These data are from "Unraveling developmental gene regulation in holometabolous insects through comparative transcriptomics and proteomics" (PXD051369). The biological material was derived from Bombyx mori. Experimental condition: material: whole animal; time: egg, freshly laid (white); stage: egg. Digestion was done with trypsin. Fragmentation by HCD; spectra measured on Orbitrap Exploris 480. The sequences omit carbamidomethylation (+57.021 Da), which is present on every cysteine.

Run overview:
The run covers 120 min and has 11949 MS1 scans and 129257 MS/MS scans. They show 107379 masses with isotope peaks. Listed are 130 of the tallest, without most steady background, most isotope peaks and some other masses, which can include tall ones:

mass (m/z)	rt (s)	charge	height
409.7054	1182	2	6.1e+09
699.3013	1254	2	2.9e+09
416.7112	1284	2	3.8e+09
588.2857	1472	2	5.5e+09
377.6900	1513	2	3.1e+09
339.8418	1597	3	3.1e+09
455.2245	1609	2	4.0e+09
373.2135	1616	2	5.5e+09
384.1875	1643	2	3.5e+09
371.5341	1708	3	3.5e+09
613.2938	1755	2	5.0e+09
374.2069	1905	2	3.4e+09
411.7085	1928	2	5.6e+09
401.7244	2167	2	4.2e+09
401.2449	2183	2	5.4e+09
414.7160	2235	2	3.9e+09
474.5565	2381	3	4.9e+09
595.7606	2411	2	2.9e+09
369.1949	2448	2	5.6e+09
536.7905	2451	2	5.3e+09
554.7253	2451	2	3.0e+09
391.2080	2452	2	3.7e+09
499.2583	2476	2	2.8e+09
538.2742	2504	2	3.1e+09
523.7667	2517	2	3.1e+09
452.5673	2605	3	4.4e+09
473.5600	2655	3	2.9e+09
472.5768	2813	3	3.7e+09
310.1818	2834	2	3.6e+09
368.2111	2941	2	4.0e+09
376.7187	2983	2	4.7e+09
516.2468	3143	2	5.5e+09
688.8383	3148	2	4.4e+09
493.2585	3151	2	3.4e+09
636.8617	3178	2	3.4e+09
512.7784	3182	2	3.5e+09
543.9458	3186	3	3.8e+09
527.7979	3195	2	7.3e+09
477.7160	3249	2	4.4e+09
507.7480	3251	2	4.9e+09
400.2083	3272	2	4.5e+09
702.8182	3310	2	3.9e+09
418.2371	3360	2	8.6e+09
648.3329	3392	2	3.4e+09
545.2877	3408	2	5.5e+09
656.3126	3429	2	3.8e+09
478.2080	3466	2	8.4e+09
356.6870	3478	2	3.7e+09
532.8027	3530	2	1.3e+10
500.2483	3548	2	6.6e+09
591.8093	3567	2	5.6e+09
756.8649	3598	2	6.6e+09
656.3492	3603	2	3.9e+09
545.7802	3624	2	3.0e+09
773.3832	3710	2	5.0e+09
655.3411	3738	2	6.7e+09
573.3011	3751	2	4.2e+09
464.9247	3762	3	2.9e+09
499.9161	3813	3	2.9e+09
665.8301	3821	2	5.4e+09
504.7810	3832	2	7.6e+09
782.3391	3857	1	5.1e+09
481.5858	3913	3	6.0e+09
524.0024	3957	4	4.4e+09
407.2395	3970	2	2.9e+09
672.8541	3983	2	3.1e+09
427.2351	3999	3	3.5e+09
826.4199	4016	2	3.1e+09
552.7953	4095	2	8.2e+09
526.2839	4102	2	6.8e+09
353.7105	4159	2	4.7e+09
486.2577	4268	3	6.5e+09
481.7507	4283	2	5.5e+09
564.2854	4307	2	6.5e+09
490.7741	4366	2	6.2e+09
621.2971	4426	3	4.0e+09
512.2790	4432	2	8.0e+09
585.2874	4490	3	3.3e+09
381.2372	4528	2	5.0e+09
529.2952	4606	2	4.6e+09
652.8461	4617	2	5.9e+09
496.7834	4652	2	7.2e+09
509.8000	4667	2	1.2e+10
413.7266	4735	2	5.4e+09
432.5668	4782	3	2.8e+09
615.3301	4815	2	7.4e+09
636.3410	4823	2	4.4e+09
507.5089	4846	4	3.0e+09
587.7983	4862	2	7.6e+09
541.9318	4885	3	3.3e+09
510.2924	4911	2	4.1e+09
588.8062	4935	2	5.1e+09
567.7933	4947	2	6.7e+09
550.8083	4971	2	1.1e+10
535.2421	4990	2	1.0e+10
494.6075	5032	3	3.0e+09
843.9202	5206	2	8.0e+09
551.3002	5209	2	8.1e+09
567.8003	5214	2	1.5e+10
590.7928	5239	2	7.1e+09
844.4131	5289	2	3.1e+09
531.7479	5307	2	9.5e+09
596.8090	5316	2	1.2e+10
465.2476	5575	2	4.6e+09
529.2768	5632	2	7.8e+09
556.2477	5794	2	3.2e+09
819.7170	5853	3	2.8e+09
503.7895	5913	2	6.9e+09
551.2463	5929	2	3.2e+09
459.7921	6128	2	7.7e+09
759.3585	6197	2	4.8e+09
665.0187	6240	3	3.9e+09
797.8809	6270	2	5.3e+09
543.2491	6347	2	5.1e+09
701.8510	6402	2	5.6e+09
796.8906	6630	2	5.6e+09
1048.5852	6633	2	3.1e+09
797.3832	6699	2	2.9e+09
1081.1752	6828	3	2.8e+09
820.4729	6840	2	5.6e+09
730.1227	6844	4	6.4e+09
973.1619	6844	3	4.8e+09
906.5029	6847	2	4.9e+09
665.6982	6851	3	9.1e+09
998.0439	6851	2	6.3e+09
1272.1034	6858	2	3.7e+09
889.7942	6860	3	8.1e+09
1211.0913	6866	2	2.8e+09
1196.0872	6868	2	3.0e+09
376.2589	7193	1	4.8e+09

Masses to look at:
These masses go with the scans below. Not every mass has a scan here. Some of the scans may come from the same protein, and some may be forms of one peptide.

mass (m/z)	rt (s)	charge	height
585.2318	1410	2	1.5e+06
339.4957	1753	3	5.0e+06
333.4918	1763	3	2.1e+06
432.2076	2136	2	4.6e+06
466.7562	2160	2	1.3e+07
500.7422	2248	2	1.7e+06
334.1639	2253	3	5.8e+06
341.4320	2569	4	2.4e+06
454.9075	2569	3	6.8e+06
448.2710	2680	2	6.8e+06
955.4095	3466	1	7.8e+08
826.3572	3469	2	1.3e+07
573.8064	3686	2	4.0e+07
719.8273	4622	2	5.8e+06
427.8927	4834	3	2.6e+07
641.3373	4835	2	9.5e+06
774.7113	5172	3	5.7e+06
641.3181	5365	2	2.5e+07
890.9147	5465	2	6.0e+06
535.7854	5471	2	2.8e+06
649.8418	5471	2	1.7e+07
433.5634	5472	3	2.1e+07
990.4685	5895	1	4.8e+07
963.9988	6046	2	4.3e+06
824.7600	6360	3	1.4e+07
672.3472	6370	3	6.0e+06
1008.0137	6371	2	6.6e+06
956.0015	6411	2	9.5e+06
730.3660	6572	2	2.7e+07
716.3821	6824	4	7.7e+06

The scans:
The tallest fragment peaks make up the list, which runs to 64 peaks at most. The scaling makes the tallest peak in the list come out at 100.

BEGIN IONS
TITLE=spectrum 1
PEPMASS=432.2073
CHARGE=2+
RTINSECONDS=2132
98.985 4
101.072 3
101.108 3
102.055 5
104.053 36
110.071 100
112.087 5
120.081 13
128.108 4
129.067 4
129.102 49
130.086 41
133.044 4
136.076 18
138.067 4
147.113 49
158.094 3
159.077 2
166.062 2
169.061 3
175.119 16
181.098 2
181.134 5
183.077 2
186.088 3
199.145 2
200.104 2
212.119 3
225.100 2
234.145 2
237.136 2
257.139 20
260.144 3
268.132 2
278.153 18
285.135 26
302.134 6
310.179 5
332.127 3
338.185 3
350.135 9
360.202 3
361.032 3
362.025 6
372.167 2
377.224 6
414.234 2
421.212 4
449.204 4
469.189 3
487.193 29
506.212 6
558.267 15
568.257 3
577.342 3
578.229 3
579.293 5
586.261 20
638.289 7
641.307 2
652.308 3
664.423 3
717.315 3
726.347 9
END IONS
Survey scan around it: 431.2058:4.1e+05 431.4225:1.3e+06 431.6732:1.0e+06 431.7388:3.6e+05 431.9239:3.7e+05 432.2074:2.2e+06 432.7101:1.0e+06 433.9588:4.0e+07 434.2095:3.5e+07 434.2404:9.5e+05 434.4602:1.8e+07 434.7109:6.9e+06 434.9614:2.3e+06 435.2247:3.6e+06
Ion assignments: 101.108 [Imm-K], 104.053 [Imm-M], 110.071 [Imm-H], 120.081 [Imm-F], 129.102 [y1-H2O], 130.086 [y1-NH3], 147.113 [y1], 257.139 [a2], 260.144 [y2-H2O], 278.153 [y2], 285.135 [b2], 302.134 [int SDV], 332.127 [int FSD-H2O], 350.135 [int FSD], 372.167 [b3], 377.224 [y3], 449.204 [int FSDV], 469.189 [b4-H2O], 487.193 [b4], 558.267 [a5], 568.257 [b5-H2O], 586.261 [b5], 726.347 [y6]
ID: HFSDVMK, 0.99
From: Ribonucleoside-diphosphate reductase (101741714, A0A8R2ALM6)

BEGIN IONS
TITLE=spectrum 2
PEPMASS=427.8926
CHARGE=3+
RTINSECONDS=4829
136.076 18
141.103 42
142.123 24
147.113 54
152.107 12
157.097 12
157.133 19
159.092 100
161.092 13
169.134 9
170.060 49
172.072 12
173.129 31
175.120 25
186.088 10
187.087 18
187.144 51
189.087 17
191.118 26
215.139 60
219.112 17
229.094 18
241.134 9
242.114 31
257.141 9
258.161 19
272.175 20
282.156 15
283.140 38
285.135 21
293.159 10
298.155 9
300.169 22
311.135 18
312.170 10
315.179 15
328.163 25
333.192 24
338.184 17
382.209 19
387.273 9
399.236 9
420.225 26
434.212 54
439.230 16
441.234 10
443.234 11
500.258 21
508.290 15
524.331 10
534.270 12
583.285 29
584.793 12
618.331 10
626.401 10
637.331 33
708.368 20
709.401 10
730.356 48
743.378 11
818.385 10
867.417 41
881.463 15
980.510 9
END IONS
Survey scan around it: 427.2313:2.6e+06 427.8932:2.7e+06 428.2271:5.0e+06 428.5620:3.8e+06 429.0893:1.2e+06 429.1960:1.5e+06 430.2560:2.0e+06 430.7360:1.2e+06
Ion assignments: 136.076 [Imm-Y], 147.113 [y1], 159.092 [Imm-W], 161.092 [int TS-CO], 187.144 [a2], 189.087 [int TS], 215.139 [b2], 257.141 [int HF-CO], 283.140 [y4-H2O²⁺], 285.135 [int HF], 333.192 [y2], 338.184 [int SIH], 420.225 [y3], 434.212 [y6²⁺], 439.230 [int TSIH], 534.270 [y8²⁺], 583.285 [y4], 584.793 [y9²⁺], 730.356 [y5], 867.417 [y6]
ID: LTSIHFYSWK, 0.99
From: Ribonucleoside-diphosphate reductase (101741714, A0A8R2ALM6)

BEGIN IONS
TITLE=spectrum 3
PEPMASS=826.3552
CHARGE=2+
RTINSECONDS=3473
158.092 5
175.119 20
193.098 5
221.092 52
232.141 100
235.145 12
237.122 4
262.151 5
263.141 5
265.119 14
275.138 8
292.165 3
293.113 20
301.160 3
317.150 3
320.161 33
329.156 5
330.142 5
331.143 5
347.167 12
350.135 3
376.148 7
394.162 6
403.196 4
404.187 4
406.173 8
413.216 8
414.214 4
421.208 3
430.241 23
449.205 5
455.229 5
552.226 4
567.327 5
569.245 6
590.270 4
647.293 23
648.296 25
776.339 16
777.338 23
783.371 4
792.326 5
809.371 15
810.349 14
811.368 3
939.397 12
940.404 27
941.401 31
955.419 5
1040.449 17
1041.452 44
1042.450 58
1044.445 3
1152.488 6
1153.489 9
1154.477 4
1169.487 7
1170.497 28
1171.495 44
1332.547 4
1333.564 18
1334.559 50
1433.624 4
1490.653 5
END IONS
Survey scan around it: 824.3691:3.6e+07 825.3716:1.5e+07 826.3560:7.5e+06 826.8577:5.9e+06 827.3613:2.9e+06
Ion assignments: 158.092 [y1-NH3], 175.119 [y1], 193.098 [a2], 221.092 [b2], 262.151 [y2], 292.165 [a3], 320.161 [b3], 350.135 [int YEG], 376.148 [int YET-H2O], 394.162 [int YET], 413.216 [y4-NH3], 430.241 [y4], 449.205 [int GVYE], 590.270 [y5], 647.293 [y6], 776.339 [y7], 939.397 [y8], 1040.449 [y9], 1169.487 [y10], 1332.547 [y11]
ID: YGVYETYEGCPASR, 0.99
From: Ribonucleoside-diphosphate reductase (101741714, A0A8R2ALM6)

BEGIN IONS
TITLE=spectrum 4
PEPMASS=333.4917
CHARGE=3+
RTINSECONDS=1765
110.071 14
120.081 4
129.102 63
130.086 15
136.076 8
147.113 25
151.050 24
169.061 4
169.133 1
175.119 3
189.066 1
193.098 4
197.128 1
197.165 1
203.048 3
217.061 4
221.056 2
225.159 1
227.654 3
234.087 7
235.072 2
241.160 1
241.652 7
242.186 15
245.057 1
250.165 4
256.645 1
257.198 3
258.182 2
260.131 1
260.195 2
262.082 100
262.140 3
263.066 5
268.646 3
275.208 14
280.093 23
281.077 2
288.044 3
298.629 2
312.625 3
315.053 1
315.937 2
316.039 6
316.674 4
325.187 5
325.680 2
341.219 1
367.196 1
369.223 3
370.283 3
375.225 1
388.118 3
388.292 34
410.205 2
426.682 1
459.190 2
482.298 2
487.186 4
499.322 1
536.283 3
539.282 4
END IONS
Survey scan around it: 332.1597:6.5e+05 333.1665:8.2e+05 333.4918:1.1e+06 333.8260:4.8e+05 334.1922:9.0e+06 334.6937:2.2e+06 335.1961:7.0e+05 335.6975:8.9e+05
Ion assignments: 110.071 [Imm-H], 129.102 [y1-H2O], 130.086 [y1-NH3], 147.113 [y1], 256.645 [y4²⁺], 262.140 [y2], 312.625 [b5²⁺], 375.225 [y3], 388.118 [b3], 426.682 [b7²⁺], 459.190 [a4], 487.186 [b4]
ID: M[Oxidation]EE[Dehydrated]VHIDK, 0.45; or M[Oxidation]E[Dehydrated]EVHIDK, 0.45
The site of the modification is ambiguous.
From: Ribonucleoside-diphosphate reductase (101741714, A0A8R2ALM6)

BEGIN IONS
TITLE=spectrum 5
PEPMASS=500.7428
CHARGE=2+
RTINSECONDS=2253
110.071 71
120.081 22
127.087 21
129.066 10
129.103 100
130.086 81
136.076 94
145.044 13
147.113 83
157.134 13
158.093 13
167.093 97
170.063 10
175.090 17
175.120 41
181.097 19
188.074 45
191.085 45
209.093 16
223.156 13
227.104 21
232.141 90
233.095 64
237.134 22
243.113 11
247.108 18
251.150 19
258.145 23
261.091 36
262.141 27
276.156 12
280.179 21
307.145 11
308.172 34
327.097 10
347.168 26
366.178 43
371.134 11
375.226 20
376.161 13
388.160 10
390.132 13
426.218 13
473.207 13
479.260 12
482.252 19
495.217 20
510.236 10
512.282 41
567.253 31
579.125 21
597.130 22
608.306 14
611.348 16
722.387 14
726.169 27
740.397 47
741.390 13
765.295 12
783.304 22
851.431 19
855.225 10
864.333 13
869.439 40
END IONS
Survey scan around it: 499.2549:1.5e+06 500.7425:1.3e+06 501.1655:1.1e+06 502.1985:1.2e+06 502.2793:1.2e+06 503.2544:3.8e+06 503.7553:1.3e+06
Ion assignments: 110.071 [Imm-H], 129.103 [y1-H2O], 130.086 [y1-NH3], 147.113 [y1], 233.095 [a2], 261.091 [b2], 262.141 [y2], 366.178 [int EVH], 375.226 [y3], 390.132 [b3], 426.218 [y7-H2O²⁺], 479.260 [int EVHI], 495.217 [int EEVH], 512.282 [y4], 611.348 [y5], 722.387 [y6-H2O], 740.397 [y6], 851.431 [y7-H2O], 869.439 [y7]
ID: MEEVHIDK, 0.99
From: Ribonucleoside-diphosphate reductase (101741714, A0A8R2ALM6)

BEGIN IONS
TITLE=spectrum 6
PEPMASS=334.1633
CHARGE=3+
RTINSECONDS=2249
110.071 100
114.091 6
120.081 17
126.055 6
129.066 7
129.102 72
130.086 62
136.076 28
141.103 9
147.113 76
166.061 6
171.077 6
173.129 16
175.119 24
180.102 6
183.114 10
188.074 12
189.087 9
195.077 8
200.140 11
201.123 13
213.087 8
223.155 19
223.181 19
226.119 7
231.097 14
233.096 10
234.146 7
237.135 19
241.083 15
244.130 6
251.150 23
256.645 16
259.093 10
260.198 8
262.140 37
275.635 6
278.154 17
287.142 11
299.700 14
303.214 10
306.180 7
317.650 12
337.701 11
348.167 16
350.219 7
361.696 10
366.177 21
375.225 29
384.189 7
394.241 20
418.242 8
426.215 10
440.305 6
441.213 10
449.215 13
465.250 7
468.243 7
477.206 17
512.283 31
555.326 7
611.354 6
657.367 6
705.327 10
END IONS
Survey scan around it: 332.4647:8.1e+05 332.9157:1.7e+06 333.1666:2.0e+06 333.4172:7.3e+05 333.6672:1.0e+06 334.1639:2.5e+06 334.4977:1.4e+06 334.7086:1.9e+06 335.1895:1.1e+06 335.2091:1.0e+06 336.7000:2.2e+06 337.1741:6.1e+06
Same neutral mass as scan 5, at another charge and at about the same time. Recurring here: scan 5's y1, y2, y3, y4 and y5.
Ion assignments: 110.071 [Imm-H], 129.102 [y1-H2O], 130.086 [y1-NH3], 147.113 [y1], 233.096 [a2], 244.130 [y2-H2O], 256.645 [y4²⁺], 262.140 [y2], 306.180 [y5²⁺], 348.167 [int EVH-H2O], 350.219 [int VHI], 361.696 [y6-H2O²⁺], 366.177 [int EVH], 375.225 [y3], 426.215 [y7-H2O²⁺], 512.283 [y4], 611.354 [y5]
ID: MEEVHIDK, 0.98
From: Ribonucleoside-diphosphate reductase (101741714, A0A8R2ALM6)

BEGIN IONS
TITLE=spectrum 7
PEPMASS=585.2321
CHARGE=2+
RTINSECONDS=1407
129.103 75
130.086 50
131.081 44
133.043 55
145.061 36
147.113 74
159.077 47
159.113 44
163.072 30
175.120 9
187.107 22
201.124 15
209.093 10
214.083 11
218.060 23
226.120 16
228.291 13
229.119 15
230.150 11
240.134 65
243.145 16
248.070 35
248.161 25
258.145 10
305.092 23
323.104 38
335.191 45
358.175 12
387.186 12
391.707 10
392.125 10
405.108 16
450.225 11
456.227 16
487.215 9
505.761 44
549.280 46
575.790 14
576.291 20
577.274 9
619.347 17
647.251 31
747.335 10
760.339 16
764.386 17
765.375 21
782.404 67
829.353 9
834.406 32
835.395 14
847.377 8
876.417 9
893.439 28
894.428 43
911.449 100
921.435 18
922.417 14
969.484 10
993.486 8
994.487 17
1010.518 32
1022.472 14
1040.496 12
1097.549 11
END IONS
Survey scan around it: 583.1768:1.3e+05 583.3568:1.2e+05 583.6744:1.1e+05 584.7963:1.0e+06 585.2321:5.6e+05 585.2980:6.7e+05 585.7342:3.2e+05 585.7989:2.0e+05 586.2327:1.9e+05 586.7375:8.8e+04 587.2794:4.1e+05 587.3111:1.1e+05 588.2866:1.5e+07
Ion assignments: 133.043 [Imm-C(cam)], 145.061 [y2-H2O], 163.072 [y2], 226.120 [b2-NH3], 243.145 [b2], 305.092 [y3-H2O], 323.104 [y3], 358.175 [b3], 392.125 [y4-H2O], 487.215 [b4], 647.251 [b5], 760.339 [b6], 829.353 [b7-H2O], 847.377 [b7]
ID: NKDECLSCGS, 0.99
From: Ribonucleoside-diphosphate reductase (101741714, A0A8R2ALM6)

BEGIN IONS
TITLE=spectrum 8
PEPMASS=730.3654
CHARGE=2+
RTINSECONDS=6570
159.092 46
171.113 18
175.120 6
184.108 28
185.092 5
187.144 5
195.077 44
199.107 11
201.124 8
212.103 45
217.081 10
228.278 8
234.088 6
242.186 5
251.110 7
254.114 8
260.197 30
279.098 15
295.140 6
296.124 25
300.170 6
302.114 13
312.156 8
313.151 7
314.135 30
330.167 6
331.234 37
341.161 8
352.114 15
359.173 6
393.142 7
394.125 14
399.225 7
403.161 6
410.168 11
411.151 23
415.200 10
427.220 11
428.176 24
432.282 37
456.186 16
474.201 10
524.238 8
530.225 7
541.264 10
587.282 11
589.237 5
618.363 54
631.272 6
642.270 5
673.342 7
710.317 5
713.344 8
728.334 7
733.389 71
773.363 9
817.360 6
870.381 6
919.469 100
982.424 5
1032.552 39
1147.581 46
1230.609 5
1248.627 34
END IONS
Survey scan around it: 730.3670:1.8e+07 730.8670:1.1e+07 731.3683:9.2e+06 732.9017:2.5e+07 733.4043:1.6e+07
Ion assignments: 159.092 [Imm-W], 171.113 [int PT-CO], 184.108 [a2], 195.077 [b2-NH3], 199.107 [int PT], 212.103 [b2], 217.081 [int TD], 242.186 [y2-H2O], 260.197 [y2], 295.140 [b3-H2O], 296.124 [b3-NH3], 300.170 [int LW], 302.114 [int WD], 312.156 [int TDL-H2O], 313.151 [b3], 314.135 [int PTD], 330.167 [int TDL], 331.234 [y3], 341.161 [int WTA-H2O], 359.173 [int WTA], 403.161 [int DWT], 410.168 [b4-H2O], 411.151 [b4-NH3], 415.200 [int DLW], 427.220 [int PTDL], 428.176 [b4], 432.282 [y4], 474.201 [int DWTA], 524.238 [b5-NH3], 530.225 [int DLWD], 541.264 [b5], 589.237 [int WDWT], 618.363 [y5], 673.342 [y11²⁺], 710.317 [b6-NH3], 733.389 [y6], 919.469 [y7], 1032.552 [y8], 1147.581 [y9], 1230.609 [y10-H2O], 1248.627 [y10]
ID: NPTDLWDWTALK, 0.99
From: Ribonucleoside-diphosphate reductase (101741714, A0A8R2ALM6)

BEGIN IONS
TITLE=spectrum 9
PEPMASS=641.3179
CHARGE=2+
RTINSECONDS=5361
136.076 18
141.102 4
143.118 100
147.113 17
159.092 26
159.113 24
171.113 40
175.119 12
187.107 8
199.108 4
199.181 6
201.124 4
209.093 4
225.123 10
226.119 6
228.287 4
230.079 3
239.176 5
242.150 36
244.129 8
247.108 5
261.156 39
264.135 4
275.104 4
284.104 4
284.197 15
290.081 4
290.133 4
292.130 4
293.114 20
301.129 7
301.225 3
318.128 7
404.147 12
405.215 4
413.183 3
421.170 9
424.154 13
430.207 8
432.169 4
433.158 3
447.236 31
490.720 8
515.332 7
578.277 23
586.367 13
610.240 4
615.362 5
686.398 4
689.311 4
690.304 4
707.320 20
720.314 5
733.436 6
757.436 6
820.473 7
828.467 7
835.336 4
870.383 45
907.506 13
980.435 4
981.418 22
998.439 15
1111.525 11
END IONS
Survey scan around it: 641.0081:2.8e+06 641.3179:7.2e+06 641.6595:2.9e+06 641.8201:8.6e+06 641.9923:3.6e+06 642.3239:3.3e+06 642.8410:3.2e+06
Ion assignments: 136.076 [Imm-Y], 143.118 [a2], 147.113 [y1], 159.092 [Imm-W], 171.113 [b2], 242.150 [int LQ], 244.129 [y2-NH3], 261.156 [y2], 264.135 [int QY-CO], 275.104 [int YE-H2O], 284.197 [b3], 290.133 [int MW-CO], 292.130 [int QY], 293.114 [int YE], 301.129 [int WN], 318.128 [int MW], 405.215 [int LQY], 421.170 [int QYE], 424.154 [int YEM], 430.207 [y3-NH3], 432.169 [int MWN], 447.236 [y3], 490.720 [y7-H2O²⁺], 578.277 [y4], 689.311 [y5-H2O], 707.320 [y5], 870.383 [y6], 980.435 [y7-H2O], 981.418 [y7-NH3], 998.439 [y7], 1111.525 [y8]
ID: GILQYEMWNK, 0.99
From: Ribonucleoside-diphosphate reductase (101741714, A0A8R2ALM6)

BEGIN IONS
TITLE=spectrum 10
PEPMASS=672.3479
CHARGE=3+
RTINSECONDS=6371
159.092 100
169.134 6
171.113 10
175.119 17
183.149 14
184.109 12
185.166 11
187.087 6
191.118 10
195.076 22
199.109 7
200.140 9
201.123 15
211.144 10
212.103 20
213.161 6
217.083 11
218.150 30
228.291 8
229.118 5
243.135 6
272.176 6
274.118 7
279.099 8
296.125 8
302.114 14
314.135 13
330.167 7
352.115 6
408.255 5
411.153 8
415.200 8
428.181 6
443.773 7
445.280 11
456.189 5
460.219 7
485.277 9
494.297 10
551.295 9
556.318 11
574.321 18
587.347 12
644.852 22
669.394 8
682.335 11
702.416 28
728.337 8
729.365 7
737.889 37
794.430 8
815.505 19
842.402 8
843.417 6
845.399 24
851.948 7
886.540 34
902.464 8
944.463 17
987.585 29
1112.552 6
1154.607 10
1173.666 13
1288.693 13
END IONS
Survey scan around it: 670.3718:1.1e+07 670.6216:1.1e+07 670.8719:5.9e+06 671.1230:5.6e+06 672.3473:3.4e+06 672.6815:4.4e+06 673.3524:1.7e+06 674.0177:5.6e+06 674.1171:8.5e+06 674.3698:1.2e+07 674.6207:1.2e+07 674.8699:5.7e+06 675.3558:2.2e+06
Against scan 8, the neutral mass is about 555.31 Da heavier. The peaks in common include that scan's b2 and b4. Shifted by that mass: that scan's y2 to 815.505 (y7 here), y3 to 886.540 (y8 here), y4 to 987.585 (y9 here), y5 to 1173.666 (y10 here), y6 to 1288.693 (y11 here).
Ion assignments: 159.092 [Imm-W], 171.113 [int PT-CO], 184.109 [a2], 195.076 [b2-NH3], 199.109 [int PT], 200.140 [y2-H2O], 201.123 [y2-NH3], 212.103 [b2], 217.083 [int TD], 218.150 [y2], 229.118 [int DL], 274.118 [int WD-CO], 296.125 [b3-NH3], 302.114 [int WD], 314.135 [int PTD], 330.167 [int TDL], 408.255 [y7²⁺], 411.153 [b4-NH3], 415.200 [int DLW], 428.181 [b4], 443.773 [y8²⁺], 445.280 [y4], 485.277 [int LKEN], 494.297 [y9²⁺], 574.321 [y5], 644.852 [y11²⁺], 702.416 [y6], 737.889 [y12²⁺], 794.430 [y13²⁺], 815.505 [y7], 851.948 [y14²⁺], 886.540 [y8], 902.464 [y15²⁺], 987.585 [y9], 1173.666 [y10], 1288.693 [y11]
ID: NPTDLWDWTALKENIAK, 0.99
From: Ribonucleoside-diphosphate reductase (101741714, A0A8R2ALM6)

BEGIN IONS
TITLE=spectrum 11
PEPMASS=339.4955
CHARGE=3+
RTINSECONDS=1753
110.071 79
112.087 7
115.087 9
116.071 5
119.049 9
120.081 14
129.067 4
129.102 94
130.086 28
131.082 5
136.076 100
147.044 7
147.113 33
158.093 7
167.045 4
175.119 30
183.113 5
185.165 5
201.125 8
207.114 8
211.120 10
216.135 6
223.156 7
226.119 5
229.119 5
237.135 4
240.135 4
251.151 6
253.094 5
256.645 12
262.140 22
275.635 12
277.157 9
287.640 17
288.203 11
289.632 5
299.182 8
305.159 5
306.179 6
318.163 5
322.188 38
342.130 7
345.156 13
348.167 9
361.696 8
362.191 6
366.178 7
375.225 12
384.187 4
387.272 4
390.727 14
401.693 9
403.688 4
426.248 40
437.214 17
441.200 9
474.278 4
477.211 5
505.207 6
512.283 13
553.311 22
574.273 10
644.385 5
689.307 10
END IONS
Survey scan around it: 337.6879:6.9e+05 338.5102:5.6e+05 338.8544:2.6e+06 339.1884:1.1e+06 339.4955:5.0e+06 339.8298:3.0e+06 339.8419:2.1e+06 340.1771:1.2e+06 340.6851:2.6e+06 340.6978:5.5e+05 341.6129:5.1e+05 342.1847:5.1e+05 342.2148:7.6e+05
Against scan 5, this peptide measures about 15.99 Da heavier. Shared peaks include scan 5's y1, y2, y3 and y4.
Ion assignments: 110.071 [Imm-H], 129.102 [y1-H2O], 130.086 [y1-NH3], 147.113 [y1], 256.645 [y4²⁺], 262.140 [y2], 306.179 [y5²⁺], 318.163 [precursor-CH4SO³⁺], 342.130 [b3-CH4SO], 348.167 [int EVH-H2O], 361.696 [y6-H2O²⁺], 362.191 [y6-NH3²⁺], 366.178 [int EVH], 375.225 [y3], 441.200 [b4-CH4SO], 512.283 [y4]
ID: M[Oxidation]EEVHIDK, 0.99
From: Ribonucleoside-diphosphate reductase (101741714, A0A8R2ALM6)

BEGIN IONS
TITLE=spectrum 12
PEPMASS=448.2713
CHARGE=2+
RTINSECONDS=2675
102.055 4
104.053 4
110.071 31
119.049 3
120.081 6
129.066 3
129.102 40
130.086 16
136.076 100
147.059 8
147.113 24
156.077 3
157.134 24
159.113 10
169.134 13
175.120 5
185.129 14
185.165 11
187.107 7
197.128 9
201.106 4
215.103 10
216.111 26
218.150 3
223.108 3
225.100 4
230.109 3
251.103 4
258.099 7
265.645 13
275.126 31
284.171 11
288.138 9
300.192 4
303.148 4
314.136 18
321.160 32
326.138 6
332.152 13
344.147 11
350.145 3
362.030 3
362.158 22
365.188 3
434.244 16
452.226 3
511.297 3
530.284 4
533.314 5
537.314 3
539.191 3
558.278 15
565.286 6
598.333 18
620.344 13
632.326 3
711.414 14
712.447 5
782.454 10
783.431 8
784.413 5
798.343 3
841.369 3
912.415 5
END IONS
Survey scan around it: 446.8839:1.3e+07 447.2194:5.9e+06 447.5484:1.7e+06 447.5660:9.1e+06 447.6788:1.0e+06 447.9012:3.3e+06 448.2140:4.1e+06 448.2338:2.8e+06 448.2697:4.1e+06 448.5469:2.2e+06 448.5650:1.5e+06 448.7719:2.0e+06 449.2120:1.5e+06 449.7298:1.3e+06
Ion assignments: 110.071 [Imm-H], 129.102 [y1-H2O], 130.086 [y1-NH3], 147.113 [y1], 157.134 [a2], 185.129 [b2], 284.171 [y2], 452.226 [int SNLH], 511.297 [y4], 598.333 [y5], 711.414 [y6], 782.454 [y7]
ID: LAISNLHK, 0.99
From: Ribonucleoside-diphosphate reductase (101741714, A0A8R2ALM6)

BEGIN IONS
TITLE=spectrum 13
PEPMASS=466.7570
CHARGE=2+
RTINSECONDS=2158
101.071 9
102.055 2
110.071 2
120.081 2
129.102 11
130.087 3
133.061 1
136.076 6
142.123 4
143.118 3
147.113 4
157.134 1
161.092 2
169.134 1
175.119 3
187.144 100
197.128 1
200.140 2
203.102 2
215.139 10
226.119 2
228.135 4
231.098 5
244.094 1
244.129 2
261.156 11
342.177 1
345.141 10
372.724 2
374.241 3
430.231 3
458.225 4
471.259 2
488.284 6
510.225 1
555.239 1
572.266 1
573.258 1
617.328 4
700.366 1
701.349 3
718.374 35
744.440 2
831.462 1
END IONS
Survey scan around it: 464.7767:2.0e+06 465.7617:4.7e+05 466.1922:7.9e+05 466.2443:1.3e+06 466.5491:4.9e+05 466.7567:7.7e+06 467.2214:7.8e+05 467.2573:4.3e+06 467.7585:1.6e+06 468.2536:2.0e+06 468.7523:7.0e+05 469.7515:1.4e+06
Ion assignments: 102.055 [Imm-E], 129.102 [y1-H2O], 130.087 [y1-NH3], 147.113 [y1], 187.144 [a2], 197.128 [b2-H2O], 200.140 [int NL-CO], 203.102 [int TE-CO], 215.139 [b2], 228.135 [int NL], 231.098 [int TE], 244.094 [int EN], 244.129 [y2-NH3], 261.156 [y2], 342.177 [int NLN], 345.141 [int TEN], 374.241 [y3], 458.225 [int ITEN], 471.259 [y4-NH3], 488.284 [y4], 617.328 [y5], 700.366 [y6-H2O], 701.349 [y6-NH3], 718.374 [y6], 831.462 [y7]
ID: TITENLNK, 0.99
From: Ribonucleoside-diphosphate reductase (101741714, A0A8R2ALM6)

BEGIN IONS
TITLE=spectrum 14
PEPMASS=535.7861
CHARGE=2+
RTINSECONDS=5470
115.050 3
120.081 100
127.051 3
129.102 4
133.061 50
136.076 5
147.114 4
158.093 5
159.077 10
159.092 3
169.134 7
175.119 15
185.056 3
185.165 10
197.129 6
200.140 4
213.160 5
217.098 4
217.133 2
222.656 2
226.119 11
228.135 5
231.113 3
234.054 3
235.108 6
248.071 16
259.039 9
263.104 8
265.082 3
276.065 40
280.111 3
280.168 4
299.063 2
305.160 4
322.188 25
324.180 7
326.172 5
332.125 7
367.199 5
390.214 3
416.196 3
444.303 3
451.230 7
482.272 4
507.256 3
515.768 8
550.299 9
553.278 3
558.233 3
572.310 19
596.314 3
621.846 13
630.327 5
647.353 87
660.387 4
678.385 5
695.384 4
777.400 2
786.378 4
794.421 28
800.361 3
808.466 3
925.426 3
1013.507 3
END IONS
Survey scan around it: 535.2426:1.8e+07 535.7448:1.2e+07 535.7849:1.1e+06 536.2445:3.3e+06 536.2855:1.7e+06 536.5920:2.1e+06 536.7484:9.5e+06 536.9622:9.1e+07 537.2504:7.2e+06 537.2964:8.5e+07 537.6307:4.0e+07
Ion assignments: 120.081 [Imm-F], 129.102 [y1-H2O], 147.114 [y1], 235.108 [a2], 263.104 [b2], 482.272 [y4], 596.314 [y5], 695.384 [y6], 808.466 [y7]
ID: FDIVNPHTK, 0.70; or none of these, 0.30
From: Ribonucleoside-diphosphate reductase (101741714, A0A8R2ALM6), if the peptide is right

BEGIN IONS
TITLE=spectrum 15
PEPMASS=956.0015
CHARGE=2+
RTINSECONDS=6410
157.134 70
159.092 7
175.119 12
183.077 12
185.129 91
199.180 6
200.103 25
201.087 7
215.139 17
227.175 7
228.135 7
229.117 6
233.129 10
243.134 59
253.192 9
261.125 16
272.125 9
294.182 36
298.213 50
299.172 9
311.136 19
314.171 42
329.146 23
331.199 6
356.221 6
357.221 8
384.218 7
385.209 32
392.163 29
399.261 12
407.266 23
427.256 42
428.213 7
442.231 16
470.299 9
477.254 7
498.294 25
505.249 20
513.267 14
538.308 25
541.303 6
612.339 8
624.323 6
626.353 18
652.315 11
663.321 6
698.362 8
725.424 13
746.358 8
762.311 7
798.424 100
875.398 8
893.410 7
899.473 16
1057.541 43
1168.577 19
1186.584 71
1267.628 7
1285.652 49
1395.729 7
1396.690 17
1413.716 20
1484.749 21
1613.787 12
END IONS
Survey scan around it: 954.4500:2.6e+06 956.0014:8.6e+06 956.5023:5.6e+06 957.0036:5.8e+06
Ion assignments: 157.134 [a2], 183.077 [int EA-H2O], 185.129 [b2], 199.180 [int II-CO], 200.103 [int AQ], 201.087 [int EA], 215.139 [int IE-CO], 227.175 [int II], 228.135 [int QV], 229.117 [int VE], 233.129 [int PY-CO], 243.134 [int IE], 261.125 [int PY], 294.182 [y2], 298.213 [b3], 299.172 [int AQV], 311.136 [int EAQ-H2O], 314.171 [int IEA], 329.146 [int EAQ], 356.221 [int IIE], 392.163 [int PYM], 399.261 [a4], 407.266 [y3], 427.256 [b4], 428.213 [int EAQV], 442.231 [int IEAQ], 470.299 [a5], 498.294 [b5], 505.249 [int PYML], 538.308 [y4], 626.353 [b6], 652.315 [int PYMLF], 725.424 [b7], 798.424 [y6], 899.473 [y7], 1057.541 [y9], 1168.577 [y10-H2O], 1186.584 [y10], 1285.652 [y11], 1396.690 [y12-NH3], 1413.716 [y12], 1484.749 [y13], 1613.787 [y14]
ID: AIIEAQVETGTPYMLFK, 0.99
From: Ribonucleoside-diphosphate reductase (101741714, A0A8R2ALM6)

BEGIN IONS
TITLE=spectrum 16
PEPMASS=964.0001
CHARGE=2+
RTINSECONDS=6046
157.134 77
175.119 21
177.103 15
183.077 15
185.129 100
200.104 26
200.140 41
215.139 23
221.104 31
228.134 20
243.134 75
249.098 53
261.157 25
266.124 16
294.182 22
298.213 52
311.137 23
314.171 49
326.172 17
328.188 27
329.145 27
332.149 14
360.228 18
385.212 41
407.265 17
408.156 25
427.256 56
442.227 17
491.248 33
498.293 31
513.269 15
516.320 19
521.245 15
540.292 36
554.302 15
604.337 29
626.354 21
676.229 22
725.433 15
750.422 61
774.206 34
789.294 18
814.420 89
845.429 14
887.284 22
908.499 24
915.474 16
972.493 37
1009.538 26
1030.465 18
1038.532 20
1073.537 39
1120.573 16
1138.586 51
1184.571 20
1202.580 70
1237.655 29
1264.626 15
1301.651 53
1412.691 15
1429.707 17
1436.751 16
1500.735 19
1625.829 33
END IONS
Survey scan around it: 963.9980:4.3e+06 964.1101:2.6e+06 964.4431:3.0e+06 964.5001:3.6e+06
Compared with scan 15, the neutral mass is about 16.00 Da heavier. Shared peaks include that scan's b2, b3, b4, b5, b6, y2 and y3. Moved by the same mass: scan 15's y4 to 554.302, y6 to 814.420, y7 to 915.474, y9 to 1073.537, y10 to 1202.580.
Ion assignments: 157.134 [a2], 185.129 [b2], 294.182 [y2], 298.213 [b3], 311.137 [int EAQ-H2O], 314.171 [int IEA], 329.145 [int EAQ], 407.265 [y3], 427.256 [b4], 498.293 [b5], 521.245 [int PYM[Oxidation]L], 554.302 [y4], 626.354 [b6], 750.422 [y6-CH4SO], 814.420 [y6], 915.474 [y7], 972.493 [y8], 1009.538 [y9-CH4SO], 1073.537 [y9], 1138.586 [y10-CH4SO], 1184.571 [y10-H2O], 1202.580 [y10], 1237.655 [y11-CH4SO], 1301.651 [y11], 1412.691 [y12-NH3], 1429.707 [y12], 1436.751 [y13-CH4SO], 1500.735 [y13]
ID: AIIEAQVETGTPYM[Oxidation]LFK, 0.99
From: Ribonucleoside-diphosphate reductase (101741714, A0A8R2ALM6)

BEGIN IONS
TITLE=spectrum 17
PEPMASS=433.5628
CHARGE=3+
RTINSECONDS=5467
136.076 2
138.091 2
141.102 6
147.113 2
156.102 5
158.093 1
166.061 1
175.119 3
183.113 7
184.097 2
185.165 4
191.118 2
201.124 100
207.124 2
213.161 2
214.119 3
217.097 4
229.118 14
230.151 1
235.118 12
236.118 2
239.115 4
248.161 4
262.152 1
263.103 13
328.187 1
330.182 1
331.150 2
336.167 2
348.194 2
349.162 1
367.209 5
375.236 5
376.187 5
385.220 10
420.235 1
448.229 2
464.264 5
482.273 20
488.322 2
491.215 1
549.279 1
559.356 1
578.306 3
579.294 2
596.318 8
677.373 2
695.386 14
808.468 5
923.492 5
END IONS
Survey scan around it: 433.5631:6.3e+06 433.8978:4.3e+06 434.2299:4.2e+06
Ion assignments: 147.113 [y1], 185.165 [int IV-CO], 201.124 [a2], 207.124 [int PH-CO], 213.161 [int IV], 214.119 [int VN], 229.118 [b2], 230.151 [y2-H2O], 235.118 [int PH], 239.115 [int HT], 248.161 [y2], 263.103 [int FD], 328.187 [int DIV], 336.167 [int PHT], 348.194 [y6²⁺], 349.162 [int NPH], 367.209 [y3-H2O], 376.187 [b3], 385.220 [y3], 448.229 [int VNPH], 464.264 [y4-H2O], 482.273 [y4], 491.215 [b4], 578.306 [y5-H2O], 579.294 [y5-NH3], 596.318 [y5], 677.373 [y6-H2O], 695.386 [y6], 808.468 [y7], 923.492 [y8]
ID: DLFDIVNPHTK, 0.99
From: Ribonucleoside-diphosphate reductase (101741714, A0A8R2ALM6)

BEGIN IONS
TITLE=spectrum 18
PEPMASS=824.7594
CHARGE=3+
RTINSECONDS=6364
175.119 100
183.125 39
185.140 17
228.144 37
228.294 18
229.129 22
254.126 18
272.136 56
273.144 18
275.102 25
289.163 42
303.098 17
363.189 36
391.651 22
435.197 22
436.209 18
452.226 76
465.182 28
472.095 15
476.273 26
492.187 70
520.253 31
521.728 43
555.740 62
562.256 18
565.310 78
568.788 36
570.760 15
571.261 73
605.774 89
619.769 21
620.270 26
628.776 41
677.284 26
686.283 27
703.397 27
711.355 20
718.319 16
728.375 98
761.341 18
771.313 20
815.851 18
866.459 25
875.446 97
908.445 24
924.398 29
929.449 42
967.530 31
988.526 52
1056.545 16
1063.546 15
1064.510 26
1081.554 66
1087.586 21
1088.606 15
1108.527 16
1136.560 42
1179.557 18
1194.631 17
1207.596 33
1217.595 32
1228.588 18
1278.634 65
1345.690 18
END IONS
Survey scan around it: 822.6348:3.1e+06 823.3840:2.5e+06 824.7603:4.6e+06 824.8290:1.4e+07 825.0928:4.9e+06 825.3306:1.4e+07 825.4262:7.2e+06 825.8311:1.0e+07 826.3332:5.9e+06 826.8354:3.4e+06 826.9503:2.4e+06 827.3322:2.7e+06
Ion assignments: 363.189 [y3], 476.273 [y4], 568.788 [b11²⁺], 703.397 [y6], 866.459 [y7], 908.445 [b9], 1063.546 [y9-H2O], 1064.510 [y9-NH3], 1081.554 [y9], 1136.560 [b11], 1194.631 [y10], 1207.596 [b12], 1278.634 [b13]
ID: VSIGIHGEDIDAAINTYNLLSEK, 0.90
From: Ribonucleoside-diphosphate reductase (101741714, A0A8R2ALM6)

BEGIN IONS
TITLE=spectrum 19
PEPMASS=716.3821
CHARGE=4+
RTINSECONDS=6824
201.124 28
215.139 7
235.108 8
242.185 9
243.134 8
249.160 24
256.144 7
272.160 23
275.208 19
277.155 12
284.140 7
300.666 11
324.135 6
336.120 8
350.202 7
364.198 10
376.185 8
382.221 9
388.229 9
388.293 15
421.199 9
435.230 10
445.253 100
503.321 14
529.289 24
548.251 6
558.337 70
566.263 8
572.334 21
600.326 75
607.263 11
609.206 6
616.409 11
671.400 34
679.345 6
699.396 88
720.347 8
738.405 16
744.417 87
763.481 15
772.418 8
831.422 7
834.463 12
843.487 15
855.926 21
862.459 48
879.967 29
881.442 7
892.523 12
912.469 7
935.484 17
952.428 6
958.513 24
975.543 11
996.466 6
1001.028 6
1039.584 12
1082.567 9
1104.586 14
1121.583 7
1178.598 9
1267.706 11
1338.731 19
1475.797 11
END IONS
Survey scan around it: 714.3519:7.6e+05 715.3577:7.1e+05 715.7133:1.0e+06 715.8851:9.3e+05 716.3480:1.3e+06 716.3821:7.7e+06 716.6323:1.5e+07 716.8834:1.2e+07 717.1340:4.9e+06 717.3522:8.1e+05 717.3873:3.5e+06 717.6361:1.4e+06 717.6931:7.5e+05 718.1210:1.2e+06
Ion assignments: 215.139 [int LE-CO], 242.185 [int LK], 243.134 [int LE], 249.160 [int YL-CO], 256.144 [b5-H2O²⁺], 275.208 [y2], 277.155 [int YL], 284.140 [int PW], 300.666 [b6²⁺], 350.202 [b7²⁺], 376.185 [int DIF], 382.221 [b4], 388.293 [y3], 421.199 [int PWH], 503.321 [y4], 529.289 [b5], 572.334 [a6], 600.326 [b6], 607.263 [int PWHAD], 616.409 [y5], 671.400 [a7], 699.396 [b7], 720.347 [int PWHADI], 738.405 [y12²⁺], 763.481 [y6], 834.463 [a8], 855.926 [b15²⁺], 862.459 [b8], 879.967 [y14²⁺], 892.523 [y7], 912.469 [b16²⁺], 935.484 [y15-H2O²⁺], 958.513 [b9-NH3], 975.543 [b9], 1001.028 [y16²⁺], 1039.584 [y8], 1082.567 [y17²⁺], 1104.586 [b10], 1267.706 [y10], 1338.731 [y11], 1475.797 [y12]
ID: RPGAFAVYLEPWHADIFEFLDLKK, 0.99
From: Ribonucleoside-diphosphate reductase (101741714, A0A8R2ALM6)

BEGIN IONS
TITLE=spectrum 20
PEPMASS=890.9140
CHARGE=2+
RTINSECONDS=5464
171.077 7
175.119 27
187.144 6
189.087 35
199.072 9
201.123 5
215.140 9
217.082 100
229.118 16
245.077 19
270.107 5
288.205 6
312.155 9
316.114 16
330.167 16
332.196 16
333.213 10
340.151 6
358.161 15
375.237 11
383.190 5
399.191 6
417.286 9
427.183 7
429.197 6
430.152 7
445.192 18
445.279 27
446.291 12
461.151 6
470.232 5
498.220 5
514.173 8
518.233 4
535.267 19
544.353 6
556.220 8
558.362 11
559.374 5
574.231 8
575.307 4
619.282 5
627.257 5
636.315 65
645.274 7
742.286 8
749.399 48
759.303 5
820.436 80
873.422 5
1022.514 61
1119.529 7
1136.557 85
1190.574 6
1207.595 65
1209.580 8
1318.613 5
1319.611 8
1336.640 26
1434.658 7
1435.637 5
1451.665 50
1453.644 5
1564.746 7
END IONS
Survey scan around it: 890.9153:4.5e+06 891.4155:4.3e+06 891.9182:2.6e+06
Ion assignments: 175.119 [y1], 187.144 [int IT-CO], 189.087 [a2], 199.072 [b2-H2O], 201.123 [int SL], 215.140 [int IT], 217.082 [b2], 229.118 [int ID], 245.077 [int DE], 288.205 [y2], 312.155 [b3-H2O], 316.114 [int DEA], 330.167 [b3], 340.151 [int EID-H2O], 358.161 [int EID], 375.237 [y3], 427.183 [b4-H2O], 429.197 [int IDEA], 445.192 [b4], 535.267 [y4], 574.231 [b5], 619.282 [y5-NH3], 627.257 [b6-H2O], 636.315 [y5], 645.274 [b6], 742.286 [b7-NH3], 749.399 [y6], 820.436 [y7], 1022.514 [y9], 1119.529 [y10-NH3], 1136.557 [y10], 1190.574 [y11-NH3], 1207.595 [y11], 1319.611 [y12-NH3], 1336.640 [y12], 1451.665 [y13], 1564.746 [y14]
ID: SEIDEANMAAITCSLR, 0.99
From: Ribonucleoside-diphosphate reductase (101741714, A0A8R2ALM6)

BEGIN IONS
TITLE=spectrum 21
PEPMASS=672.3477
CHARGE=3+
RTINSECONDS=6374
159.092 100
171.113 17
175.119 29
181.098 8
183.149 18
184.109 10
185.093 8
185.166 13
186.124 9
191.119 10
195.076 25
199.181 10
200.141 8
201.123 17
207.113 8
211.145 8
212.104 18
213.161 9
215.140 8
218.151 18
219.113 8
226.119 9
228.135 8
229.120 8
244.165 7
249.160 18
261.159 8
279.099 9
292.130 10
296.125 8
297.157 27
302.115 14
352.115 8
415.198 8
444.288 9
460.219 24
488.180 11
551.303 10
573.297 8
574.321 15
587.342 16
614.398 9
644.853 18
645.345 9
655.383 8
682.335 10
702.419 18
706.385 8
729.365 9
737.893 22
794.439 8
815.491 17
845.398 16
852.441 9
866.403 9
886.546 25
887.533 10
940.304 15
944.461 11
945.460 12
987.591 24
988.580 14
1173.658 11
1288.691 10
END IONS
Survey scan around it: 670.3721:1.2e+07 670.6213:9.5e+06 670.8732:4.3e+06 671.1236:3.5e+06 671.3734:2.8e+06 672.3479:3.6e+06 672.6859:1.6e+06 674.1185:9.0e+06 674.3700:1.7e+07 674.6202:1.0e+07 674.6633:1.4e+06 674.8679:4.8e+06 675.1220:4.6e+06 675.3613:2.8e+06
Same precursor as scan 10 and at about the same time. The peaks in common include scan 10's y7, y8, y9, y10, y11, y11²⁺, y12²⁺ and y13²⁺.
Ion assignments: 159.092 [Imm-W], 184.109 [a2], 195.076 [b2-NH3], 200.141 [y2-H2O], 201.123 [y2-NH3], 212.104 [b2], 218.151 [y2], 228.135 [int NI], 229.120 [int DL], 296.125 [b3-NH3], 302.115 [int WD], 415.198 [int DLW], 574.321 [y5], 587.342 [y10²⁺], 644.853 [y11²⁺], 702.419 [y6], 729.365 [y12-NH3²⁺], 737.893 [y12²⁺], 794.439 [y13²⁺], 815.491 [y7], 886.546 [y8], 987.591 [y9], 1173.658 [y10], 1288.691 [y11]
ID: NPTDLWDWTALKENIAK, 0.99
From: Ribonucleoside-diphosphate reductase (101741714, A0A8R2ALM6)

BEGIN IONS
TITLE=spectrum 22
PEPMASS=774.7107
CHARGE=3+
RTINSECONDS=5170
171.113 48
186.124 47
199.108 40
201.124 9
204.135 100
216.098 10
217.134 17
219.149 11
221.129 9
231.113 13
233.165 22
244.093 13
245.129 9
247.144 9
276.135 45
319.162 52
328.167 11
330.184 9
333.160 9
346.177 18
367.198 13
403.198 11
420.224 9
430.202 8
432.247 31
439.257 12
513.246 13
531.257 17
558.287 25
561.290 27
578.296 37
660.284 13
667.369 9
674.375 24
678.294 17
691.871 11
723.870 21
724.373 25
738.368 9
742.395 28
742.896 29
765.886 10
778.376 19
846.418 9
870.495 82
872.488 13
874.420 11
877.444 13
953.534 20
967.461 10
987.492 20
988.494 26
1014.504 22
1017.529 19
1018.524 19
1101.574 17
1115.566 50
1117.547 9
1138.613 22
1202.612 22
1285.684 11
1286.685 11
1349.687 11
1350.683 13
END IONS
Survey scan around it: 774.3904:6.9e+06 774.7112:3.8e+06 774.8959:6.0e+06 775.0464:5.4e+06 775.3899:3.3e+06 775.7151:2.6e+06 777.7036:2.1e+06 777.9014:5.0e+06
Ion assignments: 186.124 [y2-H2O], 204.135 [y2], 276.135 [b3], 367.198 [y3], 578.296 [y5], 738.368 [y13²⁺], 778.376 [y7], 877.444 [y8], 967.461 [y17²⁺], 1014.504 [y9]
ID: GAFIDQSQSFNIHVAEPNYGK, 0.90
From: Ribonucleoside-diphosphate reductase (101741714, A0A8R2ALM6)

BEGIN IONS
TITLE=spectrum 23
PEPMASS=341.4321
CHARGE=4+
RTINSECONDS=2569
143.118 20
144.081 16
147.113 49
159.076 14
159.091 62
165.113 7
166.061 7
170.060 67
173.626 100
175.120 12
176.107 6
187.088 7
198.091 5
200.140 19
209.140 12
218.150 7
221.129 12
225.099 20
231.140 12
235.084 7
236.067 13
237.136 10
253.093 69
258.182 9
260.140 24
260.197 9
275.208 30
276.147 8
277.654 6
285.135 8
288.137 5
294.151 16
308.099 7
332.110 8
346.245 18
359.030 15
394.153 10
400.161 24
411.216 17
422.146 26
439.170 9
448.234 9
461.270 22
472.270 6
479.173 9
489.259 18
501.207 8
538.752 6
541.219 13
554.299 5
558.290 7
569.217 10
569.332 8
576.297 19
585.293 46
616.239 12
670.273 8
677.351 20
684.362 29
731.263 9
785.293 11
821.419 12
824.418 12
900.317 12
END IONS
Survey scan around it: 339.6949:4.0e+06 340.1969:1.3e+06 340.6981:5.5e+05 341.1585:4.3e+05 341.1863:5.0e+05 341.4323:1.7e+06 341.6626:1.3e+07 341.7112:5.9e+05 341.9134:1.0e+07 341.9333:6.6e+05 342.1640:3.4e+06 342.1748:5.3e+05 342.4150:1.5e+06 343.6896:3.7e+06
Ion assignments: 159.076 [b2], 175.120 [y1], 411.216 [y6²⁺], 448.234 [y3], 489.259 [y8²⁺], 585.293 [y4], 684.362 [y5], 821.419 [y6]
ID: SAGGIGVHVHCIR, 0.90
From: Ribonucleoside-diphosphate reductase (101741714, A0A8R2ALM6)
Probably mixed in: TWDHFTDDAKK (4+, m/z 341.66): 147.113 [y1], 275.208 [y2], 288.137 [b2], 346.245 [y3], 461.270 [y4], 576.297 [y5], 677.351 [y6], 824.418 [y7]

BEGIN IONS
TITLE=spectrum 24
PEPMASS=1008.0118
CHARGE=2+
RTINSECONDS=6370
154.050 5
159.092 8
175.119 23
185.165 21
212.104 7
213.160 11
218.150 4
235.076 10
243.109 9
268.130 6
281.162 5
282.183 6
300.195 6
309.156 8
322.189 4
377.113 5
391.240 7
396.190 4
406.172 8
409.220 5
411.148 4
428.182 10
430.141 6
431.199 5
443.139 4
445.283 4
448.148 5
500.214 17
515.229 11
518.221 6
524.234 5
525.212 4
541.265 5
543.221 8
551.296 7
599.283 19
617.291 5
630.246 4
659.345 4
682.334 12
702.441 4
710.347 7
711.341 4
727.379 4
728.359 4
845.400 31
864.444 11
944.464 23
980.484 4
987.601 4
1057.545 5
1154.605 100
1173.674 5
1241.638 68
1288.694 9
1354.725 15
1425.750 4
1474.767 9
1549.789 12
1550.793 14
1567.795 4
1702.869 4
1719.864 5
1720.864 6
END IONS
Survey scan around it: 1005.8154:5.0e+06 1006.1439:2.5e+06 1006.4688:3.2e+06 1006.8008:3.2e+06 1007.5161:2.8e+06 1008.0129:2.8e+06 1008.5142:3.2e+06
Same neutral mass as scan 21, in a different charge state and at about the same time. Recurring here: scan 21's b2, y2, y9, y10 and y11.
Ion assignments: 159.092 [Imm-W], 212.104 [b2], 218.150 [y2], 411.148 [b4-NH3], 428.182 [b4], 445.283 [y4], 524.234 [b5-NH3], 541.265 [b5], 987.601 [y9], 1173.674 [y10], 1288.694 [y11], 1474.767 [y12], 1702.869 [y14]
ID: NPTDLWDWTALKENIAK, 0.90
From: Ribonucleoside-diphosphate reductase (101741714, A0A8R2ALM6)

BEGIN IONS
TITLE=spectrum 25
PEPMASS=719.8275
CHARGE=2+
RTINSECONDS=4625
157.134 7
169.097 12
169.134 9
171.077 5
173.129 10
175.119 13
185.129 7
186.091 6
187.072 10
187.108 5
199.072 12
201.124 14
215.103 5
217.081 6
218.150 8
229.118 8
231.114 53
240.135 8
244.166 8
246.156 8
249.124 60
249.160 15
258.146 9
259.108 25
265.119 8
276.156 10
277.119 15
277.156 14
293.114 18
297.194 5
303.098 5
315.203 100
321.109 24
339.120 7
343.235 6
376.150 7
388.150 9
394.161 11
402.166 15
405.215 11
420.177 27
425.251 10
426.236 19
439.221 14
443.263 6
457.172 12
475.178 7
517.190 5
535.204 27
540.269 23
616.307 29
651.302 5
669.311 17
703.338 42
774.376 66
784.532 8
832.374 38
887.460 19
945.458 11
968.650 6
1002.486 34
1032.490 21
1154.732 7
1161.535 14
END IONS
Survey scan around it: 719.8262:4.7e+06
Ion assignments: 249.124 [a2], 258.146 [y2-H2O], 259.108 [b2-H2O], 276.156 [y2], 277.119 [b2], 376.150 [int YET-H2O], 388.150 [b3-H2O], 394.161 [int YET], 439.221 [y3], 540.269 [y4], 651.302 [y5-H2O], 669.311 [y5], 832.374 [y6], 945.458 [y7], 1032.490 [y8], 1161.535 [y9]
ID: EFESLYETYEK isolated at M+1, 0.99
From: Ribonucleoside-diphosphate reductase (101741714, A0A8R2ALM6)

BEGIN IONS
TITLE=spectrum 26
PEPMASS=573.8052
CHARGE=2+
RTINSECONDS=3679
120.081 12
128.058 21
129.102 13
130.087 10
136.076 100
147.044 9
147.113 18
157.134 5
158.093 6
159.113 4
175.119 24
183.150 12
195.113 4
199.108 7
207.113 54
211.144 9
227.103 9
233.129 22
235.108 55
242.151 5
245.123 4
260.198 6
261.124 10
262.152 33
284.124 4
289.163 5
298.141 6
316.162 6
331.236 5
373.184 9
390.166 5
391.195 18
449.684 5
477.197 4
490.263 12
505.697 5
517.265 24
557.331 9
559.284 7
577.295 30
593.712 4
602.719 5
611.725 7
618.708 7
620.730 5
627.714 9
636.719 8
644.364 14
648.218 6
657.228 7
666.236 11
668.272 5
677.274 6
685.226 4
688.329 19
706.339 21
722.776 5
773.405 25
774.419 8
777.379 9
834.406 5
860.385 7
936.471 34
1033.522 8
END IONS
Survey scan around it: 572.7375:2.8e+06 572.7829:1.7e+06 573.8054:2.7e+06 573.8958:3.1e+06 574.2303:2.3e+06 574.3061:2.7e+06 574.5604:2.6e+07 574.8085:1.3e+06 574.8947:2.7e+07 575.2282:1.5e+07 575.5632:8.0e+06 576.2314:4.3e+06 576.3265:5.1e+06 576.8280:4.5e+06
Ion assignments: 129.102 [y1-H2O], 130.087 [y1-NH3], 136.076 [Imm-Y], 147.113 [y1], 183.150 [a2], 211.144 [b2], 260.198 [y2], 298.141 [int PEA], 331.236 [y3], 390.166 [int PYE], 477.197 [int PYES], 517.265 [y9²⁺], 557.331 [y5], 644.364 [y6], 773.405 [y7], 936.471 [y8], 1033.522 [y9]
ID: LPYESPEAIK, 0.99
From: Ribonucleoside-diphosphate reductase (101741714, A0A8R2ALM6)

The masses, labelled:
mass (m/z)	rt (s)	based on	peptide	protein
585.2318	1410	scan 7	NKDECLSCGS	Ribonucleoside-diphosphate reductase (A0A8R2ALM6)
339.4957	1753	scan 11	M[Oxidation]EEVHIDK	Ribonucleoside-diphosphate reductase (A0A8R2ALM6)
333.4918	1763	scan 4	M[Oxidation]EE[Dehydrated]VHIDK (site uncertain)	Ribonucleoside-diphosphate reductase (A0A8R2ALM6)
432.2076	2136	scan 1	HFSDVMK	Ribonucleoside-diphosphate reductase (A0A8R2ALM6)
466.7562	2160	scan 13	TITENLNK	Ribonucleoside-diphosphate reductase (A0A8R2ALM6)
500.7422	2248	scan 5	MEEVHIDK	Ribonucleoside-diphosphate reductase (A0A8R2ALM6)
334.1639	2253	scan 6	MEEVHIDK	Ribonucleoside-diphosphate reductase (A0A8R2ALM6)
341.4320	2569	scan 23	SAGGIGVHVHCIR	Ribonucleoside-diphosphate reductase (A0A8R2ALM6)
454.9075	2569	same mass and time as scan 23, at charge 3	SAGGIGVHVHCIR	Ribonucleoside-diphosphate reductase (A0A8R2ALM6)
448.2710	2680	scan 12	LAISNLHK	Ribonucleoside-diphosphate reductase (A0A8R2ALM6)
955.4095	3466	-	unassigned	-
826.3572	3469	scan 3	YGVYETYEGCPASR	Ribonucleoside-diphosphate reductase (A0A8R2ALM6)
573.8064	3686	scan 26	LPYESPEAIK	Ribonucleoside-diphosphate reductase (A0A8R2ALM6)
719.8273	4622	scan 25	EFESLYETYEK isolated at M+1	Ribonucleoside-diphosphate reductase (A0A8R2ALM6)
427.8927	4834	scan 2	LTSIHFYSWK	Ribonucleoside-diphosphate reductase (A0A8R2ALM6)
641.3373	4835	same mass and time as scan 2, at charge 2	LTSIHFYSWK	Ribonucleoside-diphosphate reductase (A0A8R2ALM6)
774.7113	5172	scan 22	GAFIDQSQSFNIHVAEPNYGK	Ribonucleoside-diphosphate reductase (A0A8R2ALM6)
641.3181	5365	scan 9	GILQYEMWNK	Ribonucleoside-diphosphate reductase (A0A8R2ALM6)
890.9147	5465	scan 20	SEIDEANMAAITCSLR	Ribonucleoside-diphosphate reductase (A0A8R2ALM6)
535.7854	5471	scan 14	FDIVNPHTK (uncertain)	Ribonucleoside-diphosphate reductase (A0A8R2ALM6), if the peptide is right
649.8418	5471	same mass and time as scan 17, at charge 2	DLFDIVNPHTK	Ribonucleoside-diphosphate reductase (A0A8R2ALM6)
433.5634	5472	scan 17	DLFDIVNPHTK	Ribonucleoside-diphosphate reductase (A0A8R2ALM6)
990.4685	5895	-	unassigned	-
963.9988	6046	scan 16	AIIEAQVETGTPYM[Oxidation]LFK	Ribonucleoside-diphosphate reductase (A0A8R2ALM6)
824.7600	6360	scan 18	VSIGIHGEDIDAAINTYNLLSEK	Ribonucleoside-diphosphate reductase (A0A8R2ALM6)
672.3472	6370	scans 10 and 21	NPTDLWDWTALKENIAK	Ribonucleoside-diphosphate reductase (A0A8R2ALM6)
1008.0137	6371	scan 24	NPTDLWDWTALKENIAK	Ribonucleoside-diphosphate reductase (A0A8R2ALM6)
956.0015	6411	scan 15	AIIEAQVETGTPYMLFK	Ribonucleoside-diphosphate reductase (A0A8R2ALM6)
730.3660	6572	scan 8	NPTDLWDWTALK	Ribonucleoside-diphosphate reductase (A0A8R2ALM6)
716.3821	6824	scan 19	RPGAFAVYLEPWHADIFEFLDLKK	Ribonucleoside-diphosphate reductase (A0A8R2ALM6)

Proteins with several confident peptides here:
- Scans 1, 2, 3, 4, 5, 6, 7, 8, 9, 10, 11, 12, 13, 15, 16, 17, 18, 19, 20, 21, 22, 23, 24, 25 and 26: 19 peptides of Ribonucleoside-diphosphate reductase (101741714, A0A8R2ALM6). These scans cover residues 17-24, 88-95, 100-117, 181-203, 251-263, 300-323, 373-383, 399-415, 479-486, 524-533, 557-597, 706-736 and 773-798 of its 798 residues. Scan 14 may belong here too.